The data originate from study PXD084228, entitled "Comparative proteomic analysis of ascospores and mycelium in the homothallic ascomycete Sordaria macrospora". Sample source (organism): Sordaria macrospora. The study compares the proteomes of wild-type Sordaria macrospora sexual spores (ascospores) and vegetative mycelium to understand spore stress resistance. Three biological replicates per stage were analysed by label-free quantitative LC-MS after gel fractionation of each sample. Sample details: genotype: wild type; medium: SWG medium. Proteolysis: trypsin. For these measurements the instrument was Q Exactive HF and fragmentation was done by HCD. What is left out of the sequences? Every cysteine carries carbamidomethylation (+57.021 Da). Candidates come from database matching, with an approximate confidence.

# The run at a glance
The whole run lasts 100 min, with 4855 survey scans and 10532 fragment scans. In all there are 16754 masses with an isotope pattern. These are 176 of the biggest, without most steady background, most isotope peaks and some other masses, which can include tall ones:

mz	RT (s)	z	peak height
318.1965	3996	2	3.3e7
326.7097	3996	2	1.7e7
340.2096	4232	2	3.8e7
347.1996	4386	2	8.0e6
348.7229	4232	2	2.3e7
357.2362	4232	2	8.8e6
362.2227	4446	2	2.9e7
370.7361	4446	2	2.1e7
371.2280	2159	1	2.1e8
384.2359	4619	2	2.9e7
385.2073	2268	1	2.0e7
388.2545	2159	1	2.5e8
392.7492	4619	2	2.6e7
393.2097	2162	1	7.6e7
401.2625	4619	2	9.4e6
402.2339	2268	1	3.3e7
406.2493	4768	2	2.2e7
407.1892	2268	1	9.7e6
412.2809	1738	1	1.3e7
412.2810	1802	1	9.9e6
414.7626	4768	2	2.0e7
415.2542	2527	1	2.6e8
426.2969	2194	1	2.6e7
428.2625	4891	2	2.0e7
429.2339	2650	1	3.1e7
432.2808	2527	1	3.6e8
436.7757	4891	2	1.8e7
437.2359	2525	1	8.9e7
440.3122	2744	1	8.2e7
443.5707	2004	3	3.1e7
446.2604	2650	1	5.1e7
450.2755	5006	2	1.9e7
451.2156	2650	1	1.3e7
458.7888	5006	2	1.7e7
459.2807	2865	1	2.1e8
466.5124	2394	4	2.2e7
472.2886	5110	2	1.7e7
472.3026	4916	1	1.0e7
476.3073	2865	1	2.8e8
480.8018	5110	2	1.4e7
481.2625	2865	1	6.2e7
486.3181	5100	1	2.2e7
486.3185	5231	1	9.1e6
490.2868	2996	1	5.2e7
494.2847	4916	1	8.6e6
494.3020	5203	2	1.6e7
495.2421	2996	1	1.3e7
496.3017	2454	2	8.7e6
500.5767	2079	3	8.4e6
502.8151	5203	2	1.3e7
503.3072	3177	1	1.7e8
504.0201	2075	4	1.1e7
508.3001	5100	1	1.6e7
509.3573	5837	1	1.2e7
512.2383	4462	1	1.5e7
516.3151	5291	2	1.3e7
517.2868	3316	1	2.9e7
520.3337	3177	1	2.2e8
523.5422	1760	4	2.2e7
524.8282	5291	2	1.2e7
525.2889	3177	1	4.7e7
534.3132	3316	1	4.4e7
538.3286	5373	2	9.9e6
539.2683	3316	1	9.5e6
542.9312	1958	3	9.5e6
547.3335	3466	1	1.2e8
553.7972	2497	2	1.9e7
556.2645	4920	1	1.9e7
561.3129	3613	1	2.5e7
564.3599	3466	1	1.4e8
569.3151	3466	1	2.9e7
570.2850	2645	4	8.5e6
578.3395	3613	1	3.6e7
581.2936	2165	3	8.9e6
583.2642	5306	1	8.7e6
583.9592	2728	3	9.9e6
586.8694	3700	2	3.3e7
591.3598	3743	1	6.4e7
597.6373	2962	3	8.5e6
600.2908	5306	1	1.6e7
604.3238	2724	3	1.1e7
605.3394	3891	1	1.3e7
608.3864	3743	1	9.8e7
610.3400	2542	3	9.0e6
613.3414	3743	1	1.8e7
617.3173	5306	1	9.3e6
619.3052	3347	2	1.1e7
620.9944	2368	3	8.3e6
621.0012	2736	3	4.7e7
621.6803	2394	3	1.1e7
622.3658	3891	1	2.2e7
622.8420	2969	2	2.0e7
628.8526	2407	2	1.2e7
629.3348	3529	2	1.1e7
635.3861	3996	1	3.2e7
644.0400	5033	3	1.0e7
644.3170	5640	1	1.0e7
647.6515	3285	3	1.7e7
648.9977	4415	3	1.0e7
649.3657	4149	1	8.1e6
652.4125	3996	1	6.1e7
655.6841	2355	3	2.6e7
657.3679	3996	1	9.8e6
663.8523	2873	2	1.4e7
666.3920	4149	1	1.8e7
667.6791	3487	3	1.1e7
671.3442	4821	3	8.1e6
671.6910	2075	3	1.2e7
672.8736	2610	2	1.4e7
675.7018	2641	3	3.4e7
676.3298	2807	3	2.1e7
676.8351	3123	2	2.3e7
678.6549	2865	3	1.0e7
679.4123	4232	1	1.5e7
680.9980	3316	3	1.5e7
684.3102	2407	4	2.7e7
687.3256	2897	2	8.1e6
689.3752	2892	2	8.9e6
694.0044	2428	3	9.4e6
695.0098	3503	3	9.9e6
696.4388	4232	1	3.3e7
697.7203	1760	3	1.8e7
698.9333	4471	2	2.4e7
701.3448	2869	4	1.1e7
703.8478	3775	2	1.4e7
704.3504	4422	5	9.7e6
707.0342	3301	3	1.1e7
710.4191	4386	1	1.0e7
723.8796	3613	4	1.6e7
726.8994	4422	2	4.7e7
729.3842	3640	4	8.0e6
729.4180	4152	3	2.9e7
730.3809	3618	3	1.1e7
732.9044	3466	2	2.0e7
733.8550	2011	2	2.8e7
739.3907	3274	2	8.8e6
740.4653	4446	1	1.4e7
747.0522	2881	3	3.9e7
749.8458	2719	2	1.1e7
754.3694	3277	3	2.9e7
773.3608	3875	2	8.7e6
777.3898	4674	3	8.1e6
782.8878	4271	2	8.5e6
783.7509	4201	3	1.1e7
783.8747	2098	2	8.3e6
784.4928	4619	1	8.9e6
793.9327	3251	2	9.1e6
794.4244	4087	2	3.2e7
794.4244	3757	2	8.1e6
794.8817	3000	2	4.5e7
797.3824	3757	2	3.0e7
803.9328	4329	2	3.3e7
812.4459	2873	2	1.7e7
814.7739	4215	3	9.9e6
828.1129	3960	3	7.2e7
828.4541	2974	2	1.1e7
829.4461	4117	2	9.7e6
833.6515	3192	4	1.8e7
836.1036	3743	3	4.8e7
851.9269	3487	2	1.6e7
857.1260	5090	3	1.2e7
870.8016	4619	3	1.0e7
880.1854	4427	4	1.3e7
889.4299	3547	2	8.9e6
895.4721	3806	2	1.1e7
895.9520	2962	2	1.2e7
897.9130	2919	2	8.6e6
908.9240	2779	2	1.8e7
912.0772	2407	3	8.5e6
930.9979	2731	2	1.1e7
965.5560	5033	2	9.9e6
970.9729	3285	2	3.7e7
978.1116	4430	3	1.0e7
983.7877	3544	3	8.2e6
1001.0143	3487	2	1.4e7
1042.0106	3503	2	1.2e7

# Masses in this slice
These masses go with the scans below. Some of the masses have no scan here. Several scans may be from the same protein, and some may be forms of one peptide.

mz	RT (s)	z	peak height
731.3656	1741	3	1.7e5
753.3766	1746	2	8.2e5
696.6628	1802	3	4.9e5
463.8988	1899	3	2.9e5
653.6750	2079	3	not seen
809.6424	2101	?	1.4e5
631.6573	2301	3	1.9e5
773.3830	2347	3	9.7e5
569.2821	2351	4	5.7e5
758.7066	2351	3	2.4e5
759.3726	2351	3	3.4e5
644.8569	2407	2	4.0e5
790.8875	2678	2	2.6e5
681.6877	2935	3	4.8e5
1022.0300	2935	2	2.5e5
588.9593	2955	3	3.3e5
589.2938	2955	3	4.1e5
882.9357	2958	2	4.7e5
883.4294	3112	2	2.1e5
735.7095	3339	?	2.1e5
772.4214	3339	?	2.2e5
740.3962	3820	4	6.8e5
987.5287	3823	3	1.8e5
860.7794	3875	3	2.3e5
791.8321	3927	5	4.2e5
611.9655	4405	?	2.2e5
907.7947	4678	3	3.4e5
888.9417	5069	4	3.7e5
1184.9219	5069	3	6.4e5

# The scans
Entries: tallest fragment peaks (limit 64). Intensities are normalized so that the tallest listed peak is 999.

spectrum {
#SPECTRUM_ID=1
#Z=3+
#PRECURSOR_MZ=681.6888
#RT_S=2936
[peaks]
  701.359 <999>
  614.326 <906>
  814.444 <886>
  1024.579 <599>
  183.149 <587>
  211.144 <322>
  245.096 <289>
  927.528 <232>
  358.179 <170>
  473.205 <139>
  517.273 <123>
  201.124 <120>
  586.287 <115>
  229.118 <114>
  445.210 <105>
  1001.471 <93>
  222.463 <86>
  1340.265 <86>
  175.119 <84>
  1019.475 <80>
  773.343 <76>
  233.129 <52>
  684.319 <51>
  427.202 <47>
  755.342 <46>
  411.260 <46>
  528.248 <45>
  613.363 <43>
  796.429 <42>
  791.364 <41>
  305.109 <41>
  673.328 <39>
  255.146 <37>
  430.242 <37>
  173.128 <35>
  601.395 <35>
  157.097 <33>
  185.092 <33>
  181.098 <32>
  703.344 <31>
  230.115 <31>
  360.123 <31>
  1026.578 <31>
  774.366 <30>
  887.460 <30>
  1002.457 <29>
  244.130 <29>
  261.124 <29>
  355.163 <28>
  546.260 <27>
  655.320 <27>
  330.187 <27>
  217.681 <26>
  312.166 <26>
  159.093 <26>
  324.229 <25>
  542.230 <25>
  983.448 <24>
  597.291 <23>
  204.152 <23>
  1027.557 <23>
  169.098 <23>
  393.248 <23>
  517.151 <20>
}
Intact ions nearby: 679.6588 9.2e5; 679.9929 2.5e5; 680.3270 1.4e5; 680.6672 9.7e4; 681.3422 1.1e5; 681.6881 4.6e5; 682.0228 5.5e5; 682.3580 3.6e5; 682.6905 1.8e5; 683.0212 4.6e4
Likeliest peptide: IDPM[Oxidation]LSTSSAPILSPSTGPR
Posterior probability: 0.99
Source protein: Amine oxidase (SMACR_08598, A0A8S8ZVK4)
Peak assignments: 701.36: y7 | 614.33: y6 | 814.44: y8 | 1024.58: y10 | 183.15: internal-PI-CO | 211.14: internal-PI | 245.10: internal-PM[Oxidation] | 927.53: y9 | 358.18: internal-PM[Oxidation]L | 473.21: b4 | 517.27: y5 | 201.12: a2 | 586.29: b5 | 229.12: b2 | 445.21: a4 | 1001.47: b10-H2O | 175.12: y1 | 1019.48: b10 | 411.26: internal-PILS | 796.43: y8-H2O | 673.33: b6 | 255.15: y2-NH3 | 430.24: y4 | 157.10: internal-SP-CO | 185.09: internal-SP | 360.12: internal-DPM[Oxidation] | 774.37: b7 | 546.26: internal-PM[Oxidation]LST | 655.32: b6-H2O | 312.17: y3-NH3 | 324.23: internal-PIL | 169.10: internal-AP

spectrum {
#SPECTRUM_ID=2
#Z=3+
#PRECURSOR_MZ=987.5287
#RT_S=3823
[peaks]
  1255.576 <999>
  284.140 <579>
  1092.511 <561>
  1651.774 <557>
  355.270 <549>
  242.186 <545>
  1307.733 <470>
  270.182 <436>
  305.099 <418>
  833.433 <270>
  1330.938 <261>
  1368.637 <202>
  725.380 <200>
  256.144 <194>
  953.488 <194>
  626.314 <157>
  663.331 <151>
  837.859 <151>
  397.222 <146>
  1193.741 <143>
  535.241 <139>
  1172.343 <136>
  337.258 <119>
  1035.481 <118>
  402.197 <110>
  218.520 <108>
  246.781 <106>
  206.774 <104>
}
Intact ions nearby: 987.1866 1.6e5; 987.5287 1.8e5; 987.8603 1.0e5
Likeliest peptide: LKLPEGTQIVIDPWIYGSDGIKDESGK with an M+2 precursor
Posterior probability: 0.90
Source protein: Amine oxidase (SMACR_08598, A0A8S8ZVK4)
Peak assignments: 1255.58: y12 | 284.14: internal-PW | 1092.51: y11 | 1651.77: y15 | 355.27: b3 | 242.19: b2 | 1307.73: b12 | 833.43: y8 | 1368.64: y13 | 256.14: internal-PW-CO | 626.31: internal-PEGTQI | 663.33: y6 | 397.22: internal-PWI | 535.24: y5 | 337.26: b3-H2O | 1035.48: y10 | 402.20: y4-H2O

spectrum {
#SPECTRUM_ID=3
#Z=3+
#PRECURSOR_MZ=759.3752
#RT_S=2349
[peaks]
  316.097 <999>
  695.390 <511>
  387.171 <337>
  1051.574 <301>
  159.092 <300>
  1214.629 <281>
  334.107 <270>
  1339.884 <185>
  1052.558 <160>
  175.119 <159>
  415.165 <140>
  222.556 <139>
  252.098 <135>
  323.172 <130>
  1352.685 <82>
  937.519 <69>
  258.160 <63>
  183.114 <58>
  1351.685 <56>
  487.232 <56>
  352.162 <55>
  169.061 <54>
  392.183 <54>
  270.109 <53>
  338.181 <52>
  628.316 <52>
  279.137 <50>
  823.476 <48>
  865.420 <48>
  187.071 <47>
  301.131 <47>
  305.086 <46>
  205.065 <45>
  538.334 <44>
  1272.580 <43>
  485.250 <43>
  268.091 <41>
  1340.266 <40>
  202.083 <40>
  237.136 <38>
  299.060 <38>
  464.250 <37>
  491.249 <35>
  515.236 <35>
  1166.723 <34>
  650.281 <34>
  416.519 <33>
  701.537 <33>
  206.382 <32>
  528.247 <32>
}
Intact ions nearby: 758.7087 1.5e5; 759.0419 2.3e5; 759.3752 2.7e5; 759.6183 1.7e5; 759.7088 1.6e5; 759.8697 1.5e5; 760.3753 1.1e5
Likeliest peptide: EGM[Oxidation]VLYDVHYNNKPLFYR with an M+2 precursor
Posterior probability: 0.98
Source protein: Amine oxidase (SMACR_08598, A0A8S8ZVK4)
Peak assignments: 316.10: b3-H2O | 695.39: y5 | 1051.57: y8 | 1214.63: y9 | 334.11: b3 | 175.12: y1 | 415.17: b4-H2O | 1352.69: y10 M+1 | 937.52: y7 | 1351.69: y10 | 352.16: internal-DVH | 169.06: b2-H2O | 392.18: internal-LYD | 270.11: b3-CH4SO | 338.18: y2 | 823.48: y6 | 187.07: b2 | 301.13: internal-HY | 205.07: internal-GM[Oxidation] | 485.25: y3 | 237.14: internal-VH | 491.25: internal-VLYD | 528.25: b5-H2O

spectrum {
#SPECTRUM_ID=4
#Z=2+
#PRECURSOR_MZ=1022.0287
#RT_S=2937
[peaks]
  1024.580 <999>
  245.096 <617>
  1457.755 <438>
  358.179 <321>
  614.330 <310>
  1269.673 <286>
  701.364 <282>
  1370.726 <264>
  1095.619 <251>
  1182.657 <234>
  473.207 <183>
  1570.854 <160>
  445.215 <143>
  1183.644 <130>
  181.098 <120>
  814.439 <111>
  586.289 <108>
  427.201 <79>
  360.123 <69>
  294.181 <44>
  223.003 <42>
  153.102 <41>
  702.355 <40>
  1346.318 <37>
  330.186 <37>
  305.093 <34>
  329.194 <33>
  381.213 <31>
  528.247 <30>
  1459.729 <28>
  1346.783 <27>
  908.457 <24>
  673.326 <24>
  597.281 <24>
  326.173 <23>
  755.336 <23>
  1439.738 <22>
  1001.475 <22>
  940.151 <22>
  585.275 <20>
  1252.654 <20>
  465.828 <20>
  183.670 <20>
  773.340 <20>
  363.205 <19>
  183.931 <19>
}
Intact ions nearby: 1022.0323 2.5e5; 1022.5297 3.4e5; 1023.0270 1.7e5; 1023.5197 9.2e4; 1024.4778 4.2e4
The same neutral mass as scan 1, in a different charge state and at about the same time. Recurring here: that scan's b4, b5, b6, y6, y7, y8 and y10.
Likeliest peptide: IDPM[Oxidation]LSTSSAPILSPSTGPR
Posterior probability: 0.99
Source protein: Amine oxidase (SMACR_08598, A0A8S8ZVK4)
Peak assignments: 1024.58: y10 | 245.10: internal-PM[Oxidation] | 1457.76: y15 | 358.18: internal-PM[Oxidation]L | 614.33: y6 | 1269.67: y13 | 701.36: y7 | 1370.73: y14 | 1095.62: y11 | 1182.66: y12 | 473.21: b4 | 1570.85: y16 | 445.22: a4 | 814.44: y8 | 586.29: b5 | 360.12: internal-DPM[Oxidation] | 329.19: y3 | 673.33: b6 | 326.17: b3 | 1439.74: y15-H2O | 1001.48: b10-H2O | 1252.65: y13-NH3

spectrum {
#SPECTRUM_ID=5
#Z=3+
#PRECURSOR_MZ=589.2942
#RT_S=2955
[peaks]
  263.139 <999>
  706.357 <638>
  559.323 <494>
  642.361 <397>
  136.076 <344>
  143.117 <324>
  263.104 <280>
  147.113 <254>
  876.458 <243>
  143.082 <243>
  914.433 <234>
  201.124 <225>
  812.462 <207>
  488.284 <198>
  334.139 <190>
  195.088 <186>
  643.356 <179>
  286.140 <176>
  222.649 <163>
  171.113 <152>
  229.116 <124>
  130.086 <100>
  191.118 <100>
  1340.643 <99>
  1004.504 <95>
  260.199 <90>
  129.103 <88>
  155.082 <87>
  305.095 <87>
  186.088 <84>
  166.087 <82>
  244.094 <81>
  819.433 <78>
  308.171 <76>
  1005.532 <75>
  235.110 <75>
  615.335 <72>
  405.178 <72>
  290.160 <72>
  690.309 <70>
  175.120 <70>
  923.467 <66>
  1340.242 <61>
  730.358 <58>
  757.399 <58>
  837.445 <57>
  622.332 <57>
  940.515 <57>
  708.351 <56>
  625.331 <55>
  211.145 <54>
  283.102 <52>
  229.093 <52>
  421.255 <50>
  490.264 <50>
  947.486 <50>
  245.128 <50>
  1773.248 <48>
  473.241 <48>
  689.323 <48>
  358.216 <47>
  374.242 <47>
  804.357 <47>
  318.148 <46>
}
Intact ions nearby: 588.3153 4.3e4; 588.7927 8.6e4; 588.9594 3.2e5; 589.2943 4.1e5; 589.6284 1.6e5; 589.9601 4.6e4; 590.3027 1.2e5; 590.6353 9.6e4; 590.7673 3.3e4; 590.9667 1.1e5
Likeliest peptide: AAFDLGDAGAGIM[Oxidation]ANNLK with an M+1 precursor
Posterior probability: 0.99
Source protein: Amine oxidase (SMACR_08598, A0A8S8ZVK4)
Peak assignments: 706.36: y6 | 559.32: y5 | 642.36: y6-CH4SO | 147.11: y1 | 876.46: y8 | 143.08: b2 | 812.46: y8-CH4SO | 488.28: y4 | 334.14: internal-AFD | 286.14: internal-DLG | 130.09: y1-NH3 | 260.20: y2 | 129.10: y1-H2O | 186.09: internal-GAG | 244.09: internal-GDA | 819.43: y7 | 405.18: b4 | 690.31: b7 | 947.49: y9 | 689.32: y6-NH3 | 374.24: y3 | 318.15: internal-GIM[Oxidation]

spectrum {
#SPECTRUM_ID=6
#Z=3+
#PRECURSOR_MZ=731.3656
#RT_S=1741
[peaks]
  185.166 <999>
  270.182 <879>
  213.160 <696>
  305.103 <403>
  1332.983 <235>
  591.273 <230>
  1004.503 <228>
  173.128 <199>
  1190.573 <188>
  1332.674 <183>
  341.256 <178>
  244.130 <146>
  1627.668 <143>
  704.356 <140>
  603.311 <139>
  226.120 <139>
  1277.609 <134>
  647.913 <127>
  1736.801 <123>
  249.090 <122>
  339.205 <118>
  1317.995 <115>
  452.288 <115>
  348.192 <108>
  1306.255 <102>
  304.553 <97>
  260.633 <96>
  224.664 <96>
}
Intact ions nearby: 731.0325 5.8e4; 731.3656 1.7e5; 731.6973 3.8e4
Likeliest peptide: VLGVSLGGSGSSGEGDKLGGEGSGK with an M+1 precursor
Posterior probability: 0.90
Source protein: Amine oxidase (SMACR_08598, A0A8S8ZVK4)
Peak assignments: 185.17: a2 | 270.18: b3 | 213.16: b2 | 591.27: y7 | 1004.50: y11 | 1190.57: y13 | 244.13: internal-DK | 704.36: y8 | 1277.61: y14 | 348.19: y4

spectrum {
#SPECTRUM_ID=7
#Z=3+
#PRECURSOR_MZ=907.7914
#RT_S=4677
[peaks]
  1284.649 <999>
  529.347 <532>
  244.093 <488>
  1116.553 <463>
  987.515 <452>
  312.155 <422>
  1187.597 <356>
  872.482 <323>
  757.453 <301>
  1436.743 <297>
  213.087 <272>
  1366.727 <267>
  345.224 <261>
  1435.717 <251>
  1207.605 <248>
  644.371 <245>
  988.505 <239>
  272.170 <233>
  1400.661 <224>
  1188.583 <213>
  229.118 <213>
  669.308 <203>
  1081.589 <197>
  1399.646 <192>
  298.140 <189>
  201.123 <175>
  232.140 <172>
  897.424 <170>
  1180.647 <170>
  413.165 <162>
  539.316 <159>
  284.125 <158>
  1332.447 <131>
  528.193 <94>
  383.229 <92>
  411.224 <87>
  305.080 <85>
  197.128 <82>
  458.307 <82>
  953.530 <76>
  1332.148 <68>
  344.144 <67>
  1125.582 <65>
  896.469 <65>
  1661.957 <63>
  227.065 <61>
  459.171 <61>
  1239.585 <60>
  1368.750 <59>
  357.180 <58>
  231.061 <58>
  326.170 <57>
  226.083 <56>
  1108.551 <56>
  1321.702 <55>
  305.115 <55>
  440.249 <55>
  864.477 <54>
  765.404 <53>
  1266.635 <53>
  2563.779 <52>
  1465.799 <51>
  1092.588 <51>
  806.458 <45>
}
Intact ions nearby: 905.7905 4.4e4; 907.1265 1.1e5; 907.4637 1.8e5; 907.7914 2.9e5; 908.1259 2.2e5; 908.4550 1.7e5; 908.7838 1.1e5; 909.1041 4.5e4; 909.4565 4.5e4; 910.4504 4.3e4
Likeliest peptide: DQLDADTGDEPVVWVQFGLQHVPR
Posterior probability: 0.90
Source protein: Amine oxidase (SMACR_08598, A0A8S8ZVK4)
Peak assignments: 244.09: b2 | 1116.55: y20-H2O²⁺ | 1366.73: y11 | 272.17: y2 | 1081.59: y9 | 1180.65: y10 | 953.53: y8 | 1125.58: y20²⁺ | 1661.96: y14 | 227.07: b2-NH3 | 357.18: b3 | 326.17: internal-EPV | 226.08: b2-H2O | 1465.80: y12 | 806.46: y7

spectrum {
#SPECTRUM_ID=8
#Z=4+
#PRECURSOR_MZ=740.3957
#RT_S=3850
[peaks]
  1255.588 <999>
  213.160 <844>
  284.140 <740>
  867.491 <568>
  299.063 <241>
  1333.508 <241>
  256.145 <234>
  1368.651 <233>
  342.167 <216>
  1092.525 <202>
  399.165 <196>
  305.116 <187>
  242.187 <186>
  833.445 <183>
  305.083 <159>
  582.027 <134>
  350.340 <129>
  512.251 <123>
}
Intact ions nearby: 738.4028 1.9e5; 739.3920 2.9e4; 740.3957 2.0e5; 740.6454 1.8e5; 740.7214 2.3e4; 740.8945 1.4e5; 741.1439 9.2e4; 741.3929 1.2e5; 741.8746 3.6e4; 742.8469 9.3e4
Likeliest peptide: LKLPEGTQIVIDPWIYGSDGIKDESGK
Posterior probability: 0.60
Source protein: Amine oxidase (SMACR_08598, A0A8S8ZVK4), if the peptide is right
Peak assignments: 1255.59: y12 | 213.16: internal-IV | 284.14: internal-PW | 867.49: b8 | 256.15: internal-PW-CO | 1368.65: y13 | 1092.53: y11 | 399.17: internal-DPW | 242.19: b2 | 833.45: y8 | 512.25: internal-IDPW

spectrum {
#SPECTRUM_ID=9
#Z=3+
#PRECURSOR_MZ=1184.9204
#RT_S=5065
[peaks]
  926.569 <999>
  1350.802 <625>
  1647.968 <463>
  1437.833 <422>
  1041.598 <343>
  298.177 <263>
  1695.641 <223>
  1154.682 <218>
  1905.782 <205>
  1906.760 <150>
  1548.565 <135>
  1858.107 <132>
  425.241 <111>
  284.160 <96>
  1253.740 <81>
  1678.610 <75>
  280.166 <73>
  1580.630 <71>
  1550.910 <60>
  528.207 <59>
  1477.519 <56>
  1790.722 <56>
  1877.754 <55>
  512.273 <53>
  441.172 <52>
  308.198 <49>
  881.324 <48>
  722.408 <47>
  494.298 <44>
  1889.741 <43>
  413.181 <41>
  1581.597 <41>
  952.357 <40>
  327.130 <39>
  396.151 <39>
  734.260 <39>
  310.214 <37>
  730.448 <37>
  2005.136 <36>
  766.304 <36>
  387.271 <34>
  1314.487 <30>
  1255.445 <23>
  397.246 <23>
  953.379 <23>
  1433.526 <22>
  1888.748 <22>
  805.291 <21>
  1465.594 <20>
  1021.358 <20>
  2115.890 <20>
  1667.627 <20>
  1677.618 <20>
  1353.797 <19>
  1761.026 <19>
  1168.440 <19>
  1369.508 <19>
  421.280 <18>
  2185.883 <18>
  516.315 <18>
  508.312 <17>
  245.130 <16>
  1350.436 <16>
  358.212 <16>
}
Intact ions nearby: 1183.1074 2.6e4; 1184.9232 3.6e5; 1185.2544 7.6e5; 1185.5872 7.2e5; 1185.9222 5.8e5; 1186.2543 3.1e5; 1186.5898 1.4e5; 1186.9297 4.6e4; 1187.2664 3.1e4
Likeliest peptide: DPNNSSEADSCHYAFPLPISPVIDPVTLEVIR
Posterior probability: 0.99
Source protein: Amine oxidase (SMACR_08598, A0A8S8ZVK4)
Peak assignments: 926.57: y8 | 1350.80: y12 | 1647.97: y15 | 1437.83: y13 | 1041.60: y9 | 298.18: internal-PIS | 1695.64: b15 | 1154.68: y10 | 1905.78: b17 | 1548.57: b14 | 1858.11: y17 | 425.24: internal-PVID | 284.16: internal-SPV | 1253.74: y11 | 1678.61: b15-NH3 | 280.17: internal-PIS-H2O | 1550.91: y14 | 528.21: b5 | 1477.52: b13 | 441.17: b4 | 308.20: internal-PLP | 494.30: internal-PISPV | 1889.74: b17-NH3 M+1 | 413.18: a4 | 327.13: b3 | 310.21: internal-PVI | 730.45: y6 | 387.27: y3 | 1314.49: b12 | 397.25: internal-ISPV | 953.38: b17²⁺ | 1888.75: b17-NH3 | 2115.89: b19 | 1677.62: b15-H2O | 1761.03: y16 | 421.28: internal-PLPI | 2185.88: b20-NH3 | 516.32: y4 | 508.31: internal-PLPIS | 245.13: internal-FP | 358.21: internal-FPL

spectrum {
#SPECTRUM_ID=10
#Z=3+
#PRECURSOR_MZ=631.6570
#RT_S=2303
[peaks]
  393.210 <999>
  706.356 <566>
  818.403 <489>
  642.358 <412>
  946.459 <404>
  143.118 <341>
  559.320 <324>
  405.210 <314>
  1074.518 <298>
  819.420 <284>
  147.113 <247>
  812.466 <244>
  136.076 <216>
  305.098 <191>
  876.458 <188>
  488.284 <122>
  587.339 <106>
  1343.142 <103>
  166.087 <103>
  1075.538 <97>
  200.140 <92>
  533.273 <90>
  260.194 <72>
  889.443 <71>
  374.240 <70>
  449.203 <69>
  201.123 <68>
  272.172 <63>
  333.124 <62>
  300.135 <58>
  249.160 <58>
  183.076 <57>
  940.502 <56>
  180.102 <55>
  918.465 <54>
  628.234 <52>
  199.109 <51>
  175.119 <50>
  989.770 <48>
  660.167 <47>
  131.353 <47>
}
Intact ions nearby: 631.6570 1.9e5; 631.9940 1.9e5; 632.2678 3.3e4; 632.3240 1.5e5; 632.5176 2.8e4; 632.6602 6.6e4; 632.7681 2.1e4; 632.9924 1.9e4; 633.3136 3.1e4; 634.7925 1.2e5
Likeliest peptide: KAAFDLGDAGAGIM[Oxidation]ANNLK
Posterior probability: 0.99
Source protein: Amine oxidase (SMACR_08598, A0A8S8ZVK4)
Peak assignments: 706.36: y6 | 818.40: b8 | 642.36: y6-CH4SO | 946.46: b10 | 559.32: y5 | 1074.52: b12 | 147.11: y1 | 812.47: y8-CH4SO | 876.46: y8 | 488.28: y4 | 200.14: b2 | 533.27: b5 | 260.19: y2 | 889.44: b9 | 374.24: y3 | 333.12: internal-M[Oxidation]AN | 918.47: a10

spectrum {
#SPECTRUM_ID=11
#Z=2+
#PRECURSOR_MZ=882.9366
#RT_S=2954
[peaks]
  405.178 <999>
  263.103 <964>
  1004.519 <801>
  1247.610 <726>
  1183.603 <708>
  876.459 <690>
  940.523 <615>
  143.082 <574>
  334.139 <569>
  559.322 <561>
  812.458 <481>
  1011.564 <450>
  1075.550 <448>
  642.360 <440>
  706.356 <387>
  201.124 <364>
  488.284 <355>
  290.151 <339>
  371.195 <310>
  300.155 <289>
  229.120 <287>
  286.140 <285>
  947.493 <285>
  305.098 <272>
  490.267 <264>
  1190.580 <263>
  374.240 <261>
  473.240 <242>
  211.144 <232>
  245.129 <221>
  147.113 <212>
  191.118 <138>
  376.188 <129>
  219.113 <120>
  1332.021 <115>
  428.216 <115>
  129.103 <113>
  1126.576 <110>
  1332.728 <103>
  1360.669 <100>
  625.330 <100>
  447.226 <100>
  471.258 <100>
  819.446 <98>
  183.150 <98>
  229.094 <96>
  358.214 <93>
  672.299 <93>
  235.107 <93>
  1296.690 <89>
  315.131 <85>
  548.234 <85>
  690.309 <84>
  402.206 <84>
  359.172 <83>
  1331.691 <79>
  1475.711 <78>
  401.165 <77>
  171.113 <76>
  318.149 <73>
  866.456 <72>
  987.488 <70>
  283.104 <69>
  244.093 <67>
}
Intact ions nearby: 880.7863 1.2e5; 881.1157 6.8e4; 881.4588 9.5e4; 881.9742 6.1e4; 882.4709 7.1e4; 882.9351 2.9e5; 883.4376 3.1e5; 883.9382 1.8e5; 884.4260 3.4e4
Against scan 10, the neutral mass is about 128.09 Da lighter. The peaks in common include that scan's y1, y3, y4, y5, y6 and y8. Shifted by that mass: scan 10's b5 to 405.18 (b4 here), b8 to 690.31 (b7 here).
Likeliest peptide: AAFDLGDAGAGIM[Oxidation]ANNLK
Posterior probability: 0.99
Source protein: Amine oxidase (SMACR_08598, A0A8S8ZVK4)
Peak assignments: 405.18: b4 | 263.10: internal-FD | 1004.52: y10 | 1247.61: y13 | 1183.60: y13-CH4SO | 876.46: y8 | 940.52: y10-CH4SO | 143.08: b2 | 334.14: internal-AFD | 559.32: y5 | 812.46: y8-CH4SO | 1011.56: y11-CH4SO | 1075.55: y11 | 642.36: y6-CH4SO | 706.36: y6 | 201.12: internal-DL-CO | 488.28: y4 | 290.15: b3 | 229.12: internal-DL | 286.14: internal-DLG | 947.49: y9 | 1190.58: y12 | 374.24: y3 | 147.11: y1 | 191.12: internal-AF-CO | 376.19: internal-FDL | 219.11: internal-AF | 129.10: y1-H2O | 1360.67: y14 | 447.23: internal-AFDL | 471.26: y4-NH3 | 819.45: y7 | 229.09: internal-NN | 672.30: b7-H2O | 235.11: internal-FD-CO | 1296.69: y14-CH4SO | 315.13: internal-DAGA | 690.31: b7 | 1475.71: y15 | 401.17: internal-DLGD | 171.11: internal-LG | 318.15: internal-GIM[Oxidation] | 987.49: y10-NH3 | 244.09: internal-GDA

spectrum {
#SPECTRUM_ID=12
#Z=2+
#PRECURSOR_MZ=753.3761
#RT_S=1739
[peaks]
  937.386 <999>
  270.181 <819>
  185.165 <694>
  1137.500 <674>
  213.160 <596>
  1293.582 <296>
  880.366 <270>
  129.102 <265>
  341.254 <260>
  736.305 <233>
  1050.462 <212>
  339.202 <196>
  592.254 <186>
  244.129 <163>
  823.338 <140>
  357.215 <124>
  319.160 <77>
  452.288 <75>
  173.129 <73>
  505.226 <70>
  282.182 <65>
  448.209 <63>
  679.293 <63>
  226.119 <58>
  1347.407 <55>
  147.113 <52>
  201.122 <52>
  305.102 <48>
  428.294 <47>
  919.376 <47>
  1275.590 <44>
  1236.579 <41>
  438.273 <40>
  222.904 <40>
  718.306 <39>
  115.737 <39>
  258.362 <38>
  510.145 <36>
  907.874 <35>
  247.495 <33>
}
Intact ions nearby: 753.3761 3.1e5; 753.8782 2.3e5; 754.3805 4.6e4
Likeliest peptide: VLGVSLGGSGSSGEGDK
Posterior probability: 0.99
Source protein: Amine oxidase (SMACR_08598, A0A8S8ZVK4)
Peak assignments: 937.39: y11 | 270.18: b3 | 185.17: a2 | 1137.50: y13 | 213.16: b2 | 1293.58: y15 | 880.37: y10 | 129.10: y1-H2O | 736.31: y8 | 1050.46: y12 | 592.25: y6 | 244.13: y2-H2O | 823.34: y9 | 357.22: internal-LGVS | 319.16: y3 | 173.13: internal-SL-CO | 505.23: y5 | 448.21: y4 | 679.29: y7 | 147.11: y1 | 201.12: internal-SL | 919.38: y11-H2O | 1275.59: y15-H2O | 1236.58: y14 | 438.27: b5-H2O | 718.31: y8-H2O

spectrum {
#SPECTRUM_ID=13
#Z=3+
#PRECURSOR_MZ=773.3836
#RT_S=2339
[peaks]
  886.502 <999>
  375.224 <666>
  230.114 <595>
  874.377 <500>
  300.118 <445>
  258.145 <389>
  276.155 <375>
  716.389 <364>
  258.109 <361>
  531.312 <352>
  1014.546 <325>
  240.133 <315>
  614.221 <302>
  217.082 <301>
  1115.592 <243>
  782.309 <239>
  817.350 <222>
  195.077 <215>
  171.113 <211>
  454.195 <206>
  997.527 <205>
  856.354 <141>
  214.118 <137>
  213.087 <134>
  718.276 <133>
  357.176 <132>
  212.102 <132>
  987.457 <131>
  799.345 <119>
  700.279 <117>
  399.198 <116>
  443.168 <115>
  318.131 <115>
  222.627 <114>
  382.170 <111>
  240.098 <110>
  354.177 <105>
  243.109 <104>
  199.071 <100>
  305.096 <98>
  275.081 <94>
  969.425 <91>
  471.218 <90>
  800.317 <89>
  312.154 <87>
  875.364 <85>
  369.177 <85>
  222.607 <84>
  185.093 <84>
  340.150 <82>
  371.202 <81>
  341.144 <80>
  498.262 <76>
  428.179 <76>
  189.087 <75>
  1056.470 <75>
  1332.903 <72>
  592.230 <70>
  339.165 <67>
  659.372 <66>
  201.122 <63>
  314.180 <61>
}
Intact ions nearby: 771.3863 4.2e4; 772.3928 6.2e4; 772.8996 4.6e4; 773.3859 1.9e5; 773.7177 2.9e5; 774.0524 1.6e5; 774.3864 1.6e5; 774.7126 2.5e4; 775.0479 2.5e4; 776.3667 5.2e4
Likeliest peptide: QEVNCSVGLSETQLGGQGVVEK
Posterior probability: 0.98
Source protein: Amine oxidase (SMACR_08598, A0A8S8ZVK4)
Peak assignments: 886.50: y9 | 375.22: y3 | 230.11: a2 | 874.38: b8 | 300.12: internal-SET-H2O | 258.15: y2-H2O | 276.16: y2 | 716.39: y7 | 258.11: b2 | 531.31: y5 | 1014.55: y10 | 614.22: b5-NH3 | 217.08: internal-SE | 1115.59: y11 | 817.35: b7 | 171.11: internal-GL | 454.20: b4-NH3 | 997.53: y10-NH3 | 856.35: b8-H2O | 214.12: internal-VN | 718.28: b6 | 357.18: b3 | 987.46: b9 | 799.35: b7-H2O | 700.28: b6-H2O | 318.13: internal-SET | 240.10: b2-H2O | 243.11: internal-GGQ | 199.07: internal-SE-H2O | 275.08: internal-NC | 471.22: b4 | 800.32: b7-NH3 | 340.15: b3-NH3 | 189.09: internal-SE-CO | 1056.47: b10-H2O | 339.17: b3-H2O | 659.37: y6 | 201.12: internal-LS

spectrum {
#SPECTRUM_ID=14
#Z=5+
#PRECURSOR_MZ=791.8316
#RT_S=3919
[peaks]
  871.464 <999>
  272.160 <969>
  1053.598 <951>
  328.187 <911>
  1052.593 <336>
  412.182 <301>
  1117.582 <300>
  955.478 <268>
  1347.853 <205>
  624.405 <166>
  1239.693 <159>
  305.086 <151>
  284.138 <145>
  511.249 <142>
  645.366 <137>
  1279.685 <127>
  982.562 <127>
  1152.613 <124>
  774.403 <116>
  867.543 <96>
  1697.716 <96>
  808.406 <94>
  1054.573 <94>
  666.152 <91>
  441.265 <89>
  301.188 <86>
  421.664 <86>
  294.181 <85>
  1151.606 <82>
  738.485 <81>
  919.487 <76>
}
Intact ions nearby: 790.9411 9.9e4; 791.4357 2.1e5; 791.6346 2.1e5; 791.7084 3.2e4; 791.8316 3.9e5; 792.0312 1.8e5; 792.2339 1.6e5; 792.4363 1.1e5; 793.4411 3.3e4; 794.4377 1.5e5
Likeliest peptide: VDILPTGLDDKVEPVKPWLPRPPNEYIPEAQASLR with an M+2 precursor
Posterior probability: 0.60
Source protein: Amine oxidase (SMACR_08598, A0A8S8ZVK4), if the peptide is right
Peak assignments: 871.46: y8 | 272.16: internal-TGL | 328.19: b3 | 1117.58: y19²⁺ | 645.37: y6 | 1279.69: y22²⁺ | 774.40: y7 | 441.27: b4 | 919.49: y16²⁺

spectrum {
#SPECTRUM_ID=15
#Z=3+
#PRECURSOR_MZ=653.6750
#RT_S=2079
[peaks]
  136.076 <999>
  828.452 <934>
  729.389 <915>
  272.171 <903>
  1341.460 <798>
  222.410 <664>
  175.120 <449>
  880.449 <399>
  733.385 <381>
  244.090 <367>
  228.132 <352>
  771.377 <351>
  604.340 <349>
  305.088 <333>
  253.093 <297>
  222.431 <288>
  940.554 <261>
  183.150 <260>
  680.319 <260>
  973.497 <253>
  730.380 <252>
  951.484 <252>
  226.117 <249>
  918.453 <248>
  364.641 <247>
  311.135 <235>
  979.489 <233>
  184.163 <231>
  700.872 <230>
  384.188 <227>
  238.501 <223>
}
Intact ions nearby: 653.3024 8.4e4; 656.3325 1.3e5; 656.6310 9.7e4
Likeliest peptide: KAHGDVYFNVVSLQEPR
Posterior probability: 0.90
Source protein: Amine oxidase (SMACR_00731, A0A8S9A3S4)
Peak assignments: 136.08: immonium Y | 828.45: y7 | 729.39: y6 | 272.17: y2 | 175.12: y1 | 880.45: y15²⁺ | 771.38: b7 | 918.45: b8 | 384.19: y3-NH3

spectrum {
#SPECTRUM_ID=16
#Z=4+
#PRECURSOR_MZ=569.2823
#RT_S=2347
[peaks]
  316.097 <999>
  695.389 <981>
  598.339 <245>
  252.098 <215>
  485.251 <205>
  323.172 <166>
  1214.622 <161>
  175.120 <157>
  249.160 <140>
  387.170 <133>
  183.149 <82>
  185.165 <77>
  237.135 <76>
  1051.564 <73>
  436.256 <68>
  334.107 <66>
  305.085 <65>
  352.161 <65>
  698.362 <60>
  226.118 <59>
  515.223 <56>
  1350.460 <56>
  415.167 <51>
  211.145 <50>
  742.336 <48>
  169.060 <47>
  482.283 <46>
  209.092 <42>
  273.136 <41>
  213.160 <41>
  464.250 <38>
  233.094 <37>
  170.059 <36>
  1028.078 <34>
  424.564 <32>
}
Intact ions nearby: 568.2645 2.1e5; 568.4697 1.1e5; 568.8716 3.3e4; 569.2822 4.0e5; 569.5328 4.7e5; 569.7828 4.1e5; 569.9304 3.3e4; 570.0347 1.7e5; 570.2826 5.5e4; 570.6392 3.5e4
Likeliest peptide: EGM[Oxidation]VLYDVHYNNKPLFYR
Posterior probability: 0.90
Source protein: Amine oxidase (SMACR_08598, A0A8S8ZVK4)
Peak assignments: 316.10: b3-H2O | 695.39: y5 | 598.34: y4 | 485.25: y3 | 1214.62: y9 | 175.12: y1 | 183.15: internal-PL-CO | 185.17: internal-VL-CO | 237.14: internal-VH | 1051.56: y8 | 334.11: b3 | 352.16: internal-DVH | 515.22: internal-YDVH | 415.17: b4-H2O | 211.15: internal-PL | 169.06: b2-H2O | 213.16: internal-VL

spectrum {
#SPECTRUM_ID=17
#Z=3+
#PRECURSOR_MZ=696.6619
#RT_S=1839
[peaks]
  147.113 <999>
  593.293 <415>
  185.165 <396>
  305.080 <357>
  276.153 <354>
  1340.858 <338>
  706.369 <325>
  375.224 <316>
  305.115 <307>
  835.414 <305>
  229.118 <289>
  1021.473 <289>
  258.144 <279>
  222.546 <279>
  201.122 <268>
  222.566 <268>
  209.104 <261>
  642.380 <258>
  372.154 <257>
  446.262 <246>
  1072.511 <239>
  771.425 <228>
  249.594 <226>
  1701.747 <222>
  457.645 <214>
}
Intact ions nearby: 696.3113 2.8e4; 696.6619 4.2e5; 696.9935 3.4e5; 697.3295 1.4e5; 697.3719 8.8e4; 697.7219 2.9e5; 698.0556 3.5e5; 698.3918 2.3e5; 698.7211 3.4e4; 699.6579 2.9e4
Likeliest peptide: LGPFQHANSDGEEIM[Oxidation]AVEK
Posterior probability: 0.90
Source protein: Amine oxidase (SMACR_08598, A0A8S8ZVK4)
Peak assignments: 147.11: y1 | 593.29: y5 | 276.15: y2 | 706.37: y6 | 375.22: y3 | 835.41: y7 | 229.12: internal-VE | 1021.47: y9 | 258.14: y2-H2O | 201.12: internal-VE-CO | 209.10: internal-HA | 642.38: y6-CH4SO | 446.26: y4 | 1072.51: y10-CH4SO

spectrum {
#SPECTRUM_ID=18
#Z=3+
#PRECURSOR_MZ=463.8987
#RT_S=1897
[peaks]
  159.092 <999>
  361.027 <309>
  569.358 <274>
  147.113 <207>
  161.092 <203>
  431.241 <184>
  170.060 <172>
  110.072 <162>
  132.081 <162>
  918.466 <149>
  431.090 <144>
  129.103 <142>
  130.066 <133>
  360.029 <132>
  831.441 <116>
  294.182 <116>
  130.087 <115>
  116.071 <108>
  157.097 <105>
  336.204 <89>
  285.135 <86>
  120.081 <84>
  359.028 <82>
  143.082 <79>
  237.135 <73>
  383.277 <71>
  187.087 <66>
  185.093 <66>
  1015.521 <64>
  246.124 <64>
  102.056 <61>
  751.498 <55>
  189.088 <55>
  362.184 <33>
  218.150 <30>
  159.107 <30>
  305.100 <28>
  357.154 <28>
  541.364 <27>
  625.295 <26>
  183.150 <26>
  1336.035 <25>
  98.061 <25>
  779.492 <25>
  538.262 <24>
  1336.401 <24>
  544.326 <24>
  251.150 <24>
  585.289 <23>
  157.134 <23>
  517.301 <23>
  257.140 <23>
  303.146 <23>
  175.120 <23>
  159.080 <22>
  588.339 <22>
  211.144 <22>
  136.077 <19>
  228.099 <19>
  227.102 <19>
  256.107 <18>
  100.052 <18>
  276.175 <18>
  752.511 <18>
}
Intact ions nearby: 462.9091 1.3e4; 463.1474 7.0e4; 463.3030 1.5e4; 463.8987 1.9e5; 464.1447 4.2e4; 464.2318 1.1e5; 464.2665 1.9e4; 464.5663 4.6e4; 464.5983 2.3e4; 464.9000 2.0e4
Likeliest peptide: TSWPSGTEIHFK
Posterior probability: 0.99
Source protein: Amine oxidase (SMACR_08598, A0A8S8ZVK4)
Peak assignments: 159.09: immonium W | 147.11: y1 | 161.09: a2 | 431.24: y3 | 110.07: immonium H | 918.47: y8 | 129.10: y1-H2O | 831.44: y7 | 294.18: y2 | 130.09: y1-NH3 | 157.10: internal-PS-CO | 285.14: internal-HF | 120.08: immonium F | 185.09: internal-PS | 1015.52: y9 | 102.06: immonium E | 189.09: b2 | 357.15: b3-H2O | 544.33: y4 | 251.15: internal-IH | 585.29: internal-PSGTEI | 257.14: internal-HF-CO

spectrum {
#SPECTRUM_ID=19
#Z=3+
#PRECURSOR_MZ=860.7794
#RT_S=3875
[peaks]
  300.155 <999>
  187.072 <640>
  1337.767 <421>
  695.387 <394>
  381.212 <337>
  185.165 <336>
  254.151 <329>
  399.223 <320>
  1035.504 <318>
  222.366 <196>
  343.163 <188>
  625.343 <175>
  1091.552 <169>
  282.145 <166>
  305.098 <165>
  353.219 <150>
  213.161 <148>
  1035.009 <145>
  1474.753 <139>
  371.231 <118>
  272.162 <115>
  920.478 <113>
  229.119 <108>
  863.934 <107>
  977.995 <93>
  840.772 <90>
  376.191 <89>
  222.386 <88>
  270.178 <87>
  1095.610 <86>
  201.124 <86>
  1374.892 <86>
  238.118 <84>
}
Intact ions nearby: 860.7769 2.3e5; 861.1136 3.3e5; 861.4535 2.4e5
Likeliest peptide: EGIVLNDITFNDQGNVRPIFYR
Posterior probability: 0.90
Source protein: Amine oxidase (SMACR_00731, A0A8S9A3S4)
Peak assignments: 300.16: b3 | 187.07: b2 | 695.39: y5 | 381.21: b4-H2O | 185.17: internal-IV-CO | 399.22: b4 | 1035.50: y17²⁺ M+1 | 343.16: internal-LND | 625.34: y10²⁺ | 1091.55: y18²⁺ | 282.15: b3-H2O | 213.16: internal-IV | 1035.01: y17²⁺ | 371.23: a4 | 272.16: a3 | 920.48: y15²⁺ | 229.12: internal-DI | 863.93: y14²⁺ | 978.00: y16²⁺ | 270.18: internal-GIV | 201.12: internal-DI-CO

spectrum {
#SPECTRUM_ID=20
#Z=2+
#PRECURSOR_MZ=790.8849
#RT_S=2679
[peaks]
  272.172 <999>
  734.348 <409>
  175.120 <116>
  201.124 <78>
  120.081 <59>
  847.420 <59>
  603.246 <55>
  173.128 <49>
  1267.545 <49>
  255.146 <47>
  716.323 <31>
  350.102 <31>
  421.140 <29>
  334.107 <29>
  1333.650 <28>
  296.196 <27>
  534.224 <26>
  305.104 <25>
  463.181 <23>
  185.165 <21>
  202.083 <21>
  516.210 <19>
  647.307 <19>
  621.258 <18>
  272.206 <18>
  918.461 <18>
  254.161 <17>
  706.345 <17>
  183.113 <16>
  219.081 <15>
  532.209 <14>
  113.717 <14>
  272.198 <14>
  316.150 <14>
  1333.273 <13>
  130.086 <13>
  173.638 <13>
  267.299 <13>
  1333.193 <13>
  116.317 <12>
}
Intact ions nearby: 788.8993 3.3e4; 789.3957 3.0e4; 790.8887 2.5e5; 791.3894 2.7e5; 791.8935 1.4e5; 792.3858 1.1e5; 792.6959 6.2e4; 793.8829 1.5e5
Likeliest peptide: LSLSDM[Oxidation]AIPYSDPR
Posterior probability: 0.99
Source protein: Amine oxidase (SMACR_08598, A0A8S8ZVK4)
Peak assignments: 272.17: y2 | 734.35: b7 | 175.12: y1 | 201.12: b2 | 847.42: b8 | 173.13: a2 | 1267.55: y11 | 255.15: y2-NH3 | 716.32: b7-H2O | 350.10: internal-SDM[Oxidation] | 421.14: internal-SDM[Oxidation]A | 334.11: internal-DM[Oxidation]A | 296.20: b3-H2O | 463.18: internal-PYSD | 918.46: y8 | 254.16: y2-H2O | 706.35: a7 | 183.11: b2-H2O | 219.08: internal-M[Oxidation]A | 316.15: internal-LSD

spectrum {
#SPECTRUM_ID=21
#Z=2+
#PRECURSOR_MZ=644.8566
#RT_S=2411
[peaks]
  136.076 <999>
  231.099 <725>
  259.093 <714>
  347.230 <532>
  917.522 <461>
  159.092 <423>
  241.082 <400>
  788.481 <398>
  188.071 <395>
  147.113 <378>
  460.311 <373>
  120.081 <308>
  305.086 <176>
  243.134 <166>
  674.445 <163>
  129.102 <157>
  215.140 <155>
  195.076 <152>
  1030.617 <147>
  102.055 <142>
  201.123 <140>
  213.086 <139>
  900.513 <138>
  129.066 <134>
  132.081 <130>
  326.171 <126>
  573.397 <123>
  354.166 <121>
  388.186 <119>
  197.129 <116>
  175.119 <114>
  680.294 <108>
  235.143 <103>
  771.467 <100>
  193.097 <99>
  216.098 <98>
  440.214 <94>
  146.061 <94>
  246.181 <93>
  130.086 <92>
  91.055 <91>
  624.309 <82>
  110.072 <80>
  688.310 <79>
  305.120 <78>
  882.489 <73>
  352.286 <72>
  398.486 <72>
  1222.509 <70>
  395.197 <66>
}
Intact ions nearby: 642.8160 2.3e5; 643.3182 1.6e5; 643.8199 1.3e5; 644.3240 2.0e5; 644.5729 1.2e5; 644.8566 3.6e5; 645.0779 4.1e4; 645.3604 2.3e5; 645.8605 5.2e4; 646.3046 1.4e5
Likeliest peptide: EEIENTILTVK
Posterior probability: 0.99
Source protein: Amine oxidase (SMACR_00731, A0A8S9A3S4)
Peak assignments: 231.10: a2 | 259.09: b2 | 347.23: y3 | 917.52: y8 | 241.08: b2-H2O | 788.48: y7 | 147.11: y1 | 460.31: y4 | 243.13: internal-EI | 674.45: y6 | 129.10: y1-H2O | 215.14: internal-TI | 1030.62: y9 | 102.06: a1 | 201.12: internal-TV | 900.51: y8-NH3 | 573.40: y5 | 354.17: b3-H2O | 197.13: internal-TI-H2O | 771.47: y7-NH3 | 216.10: internal-NT | 246.18: y2 | 130.09: y1-NH3

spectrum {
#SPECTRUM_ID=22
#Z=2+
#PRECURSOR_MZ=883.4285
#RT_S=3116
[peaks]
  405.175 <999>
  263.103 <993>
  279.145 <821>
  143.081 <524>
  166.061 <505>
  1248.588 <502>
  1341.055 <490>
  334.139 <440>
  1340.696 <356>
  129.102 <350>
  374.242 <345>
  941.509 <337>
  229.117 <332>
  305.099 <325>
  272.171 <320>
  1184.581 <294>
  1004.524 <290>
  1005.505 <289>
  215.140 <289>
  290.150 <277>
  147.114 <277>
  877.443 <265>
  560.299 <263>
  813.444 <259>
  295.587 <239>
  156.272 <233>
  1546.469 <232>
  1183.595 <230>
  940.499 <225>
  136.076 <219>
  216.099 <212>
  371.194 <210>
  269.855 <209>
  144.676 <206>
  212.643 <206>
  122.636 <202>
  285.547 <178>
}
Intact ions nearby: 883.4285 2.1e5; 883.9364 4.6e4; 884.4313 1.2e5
Compared with scan 11, the neutral mass is about 0.98 Da heavier. Shared peaks include scan 11's b2, b3, b4, y1 and y3. Shifted by that mass: that scan's y5 to 560.30, y8 to 877.44, y10 to 1005.51, y13 to 1248.59.
Likeliest peptide: AAFDLGDAGAGIM[Oxidation]AN[Deamidated]NLK
Posterior probability: 0.95
Source protein: Amine oxidase (SMACR_08598, A0A8S8ZVK4)
Peak assignments: 405.18: b4 | 143.08: b2 | 1248.59: y13 | 334.14: internal-AFD | 129.10: y1-H2O | 374.24: y3 | 941.51: y10-CH4SO | 1005.51: y10 | 290.15: b3 | 147.11: y1 | 877.44: y8 | 560.30: y5 | 813.44: y8-CH4SO

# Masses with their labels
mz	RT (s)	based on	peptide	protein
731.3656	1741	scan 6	VLGVSLGGSGSSGEGDKLGGEGSGK with an M+1 precursor	Amine oxidase (A0A8S8ZVK4)
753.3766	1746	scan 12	VLGVSLGGSGSSGEGDK	Amine oxidase (A0A8S8ZVK4)
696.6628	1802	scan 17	LGPFQHANSDGEEIM[Oxidation]AVEK	Amine oxidase (A0A8S8ZVK4)
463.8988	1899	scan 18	TSWPSGTEIHFK	Amine oxidase (A0A8S8ZVK4)
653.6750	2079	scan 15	KAHGDVYFNVVSLQEPR	Amine oxidase (A0A8S9A3S4)
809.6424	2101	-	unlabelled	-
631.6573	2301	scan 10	KAAFDLGDAGAGIM[Oxidation]ANNLK	Amine oxidase (A0A8S8ZVK4)
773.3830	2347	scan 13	QEVNCSVGLSETQLGGQGVVEK	Amine oxidase (A0A8S8ZVK4)
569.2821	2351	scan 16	EGM[Oxidation]VLYDVHYNNKPLFYR	Amine oxidase (A0A8S8ZVK4)
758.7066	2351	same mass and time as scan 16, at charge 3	EGM[Oxidation]VLYDVHYNNKPLFYR	Amine oxidase (A0A8S8ZVK4)
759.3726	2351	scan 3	EGM[Oxidation]VLYDVHYNNKPLFYR with an M+2 precursor	Amine oxidase (A0A8S8ZVK4)
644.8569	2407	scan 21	EEIENTILTVK	Amine oxidase (A0A8S9A3S4)
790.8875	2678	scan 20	LSLSDM[Oxidation]AIPYSDPR	Amine oxidase (A0A8S8ZVK4)
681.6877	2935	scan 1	IDPM[Oxidation]LSTSSAPILSPSTGPR	Amine oxidase (A0A8S8ZVK4)
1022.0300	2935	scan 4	IDPM[Oxidation]LSTSSAPILSPSTGPR	Amine oxidase (A0A8S8ZVK4)
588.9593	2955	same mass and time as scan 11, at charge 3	AAFDLGDAGAGIM[Oxidation]ANNLK	Amine oxidase (A0A8S8ZVK4)
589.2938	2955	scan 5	AAFDLGDAGAGIM[Oxidation]ANNLK with an M+1 precursor	Amine oxidase (A0A8S8ZVK4)
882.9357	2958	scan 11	AAFDLGDAGAGIM[Oxidation]ANNLK	Amine oxidase (A0A8S8ZVK4)
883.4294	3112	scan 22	AAFDLGDAGAGIM[Oxidation]AN[Deamidated]NLK	Amine oxidase (A0A8S8ZVK4)
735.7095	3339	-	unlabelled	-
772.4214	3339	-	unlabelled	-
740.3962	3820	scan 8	LKLPEGTQIVIDPWIYGSDGIKDESGK (uncertain)	Amine oxidase (A0A8S8ZVK4), if the peptide is right
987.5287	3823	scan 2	LKLPEGTQIVIDPWIYGSDGIKDESGK with an M+2 precursor	Amine oxidase (A0A8S8ZVK4)
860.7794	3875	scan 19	EGIVLNDITFNDQGNVRPIFYR	Amine oxidase (A0A8S9A3S4)
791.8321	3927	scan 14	VDILPTGLDDKVEPVKPWLPRPPNEYIPEAQASLR with an M+2 precursor (uncertain)	Amine oxidase (A0A8S8ZVK4), if the peptide is right
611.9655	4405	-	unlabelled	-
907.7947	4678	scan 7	DQLDADTGDEPVVWVQFGLQHVPR	Amine oxidase (A0A8S8ZVK4)
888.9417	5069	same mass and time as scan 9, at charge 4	DPNNSSEADSCHYAFPLPISPVIDPVTLEVIR	Amine oxidase (A0A8S8ZVK4)
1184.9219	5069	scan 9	DPNNSSEADSCHYAFPLPISPVIDPVTLEVIR	Amine oxidase (A0A8S8ZVK4)

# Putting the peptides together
- Scans 1, 2, 3, 4, 5, 6, 7, 9, 10, 11, 12, 13, 16, 17, 18, 20 and 22: 13 peptides of Amine oxidase (SMACR_08598, A0A8S8ZVK4). These scans cover residues 59-70, 132-150, 165-191, 207-238, 316-347, 353-371, 502-521, 655-678, 713-734 and 742-766 of its 786 residues. Scans 8 and 14 may belong here too.
- Scans 15, 19 and 21: 3 peptides of Amine oxidase (SMACR_00731, A0A8S9A3S4). These scans cover residues 18-45 and 259-280 of its 702 residues.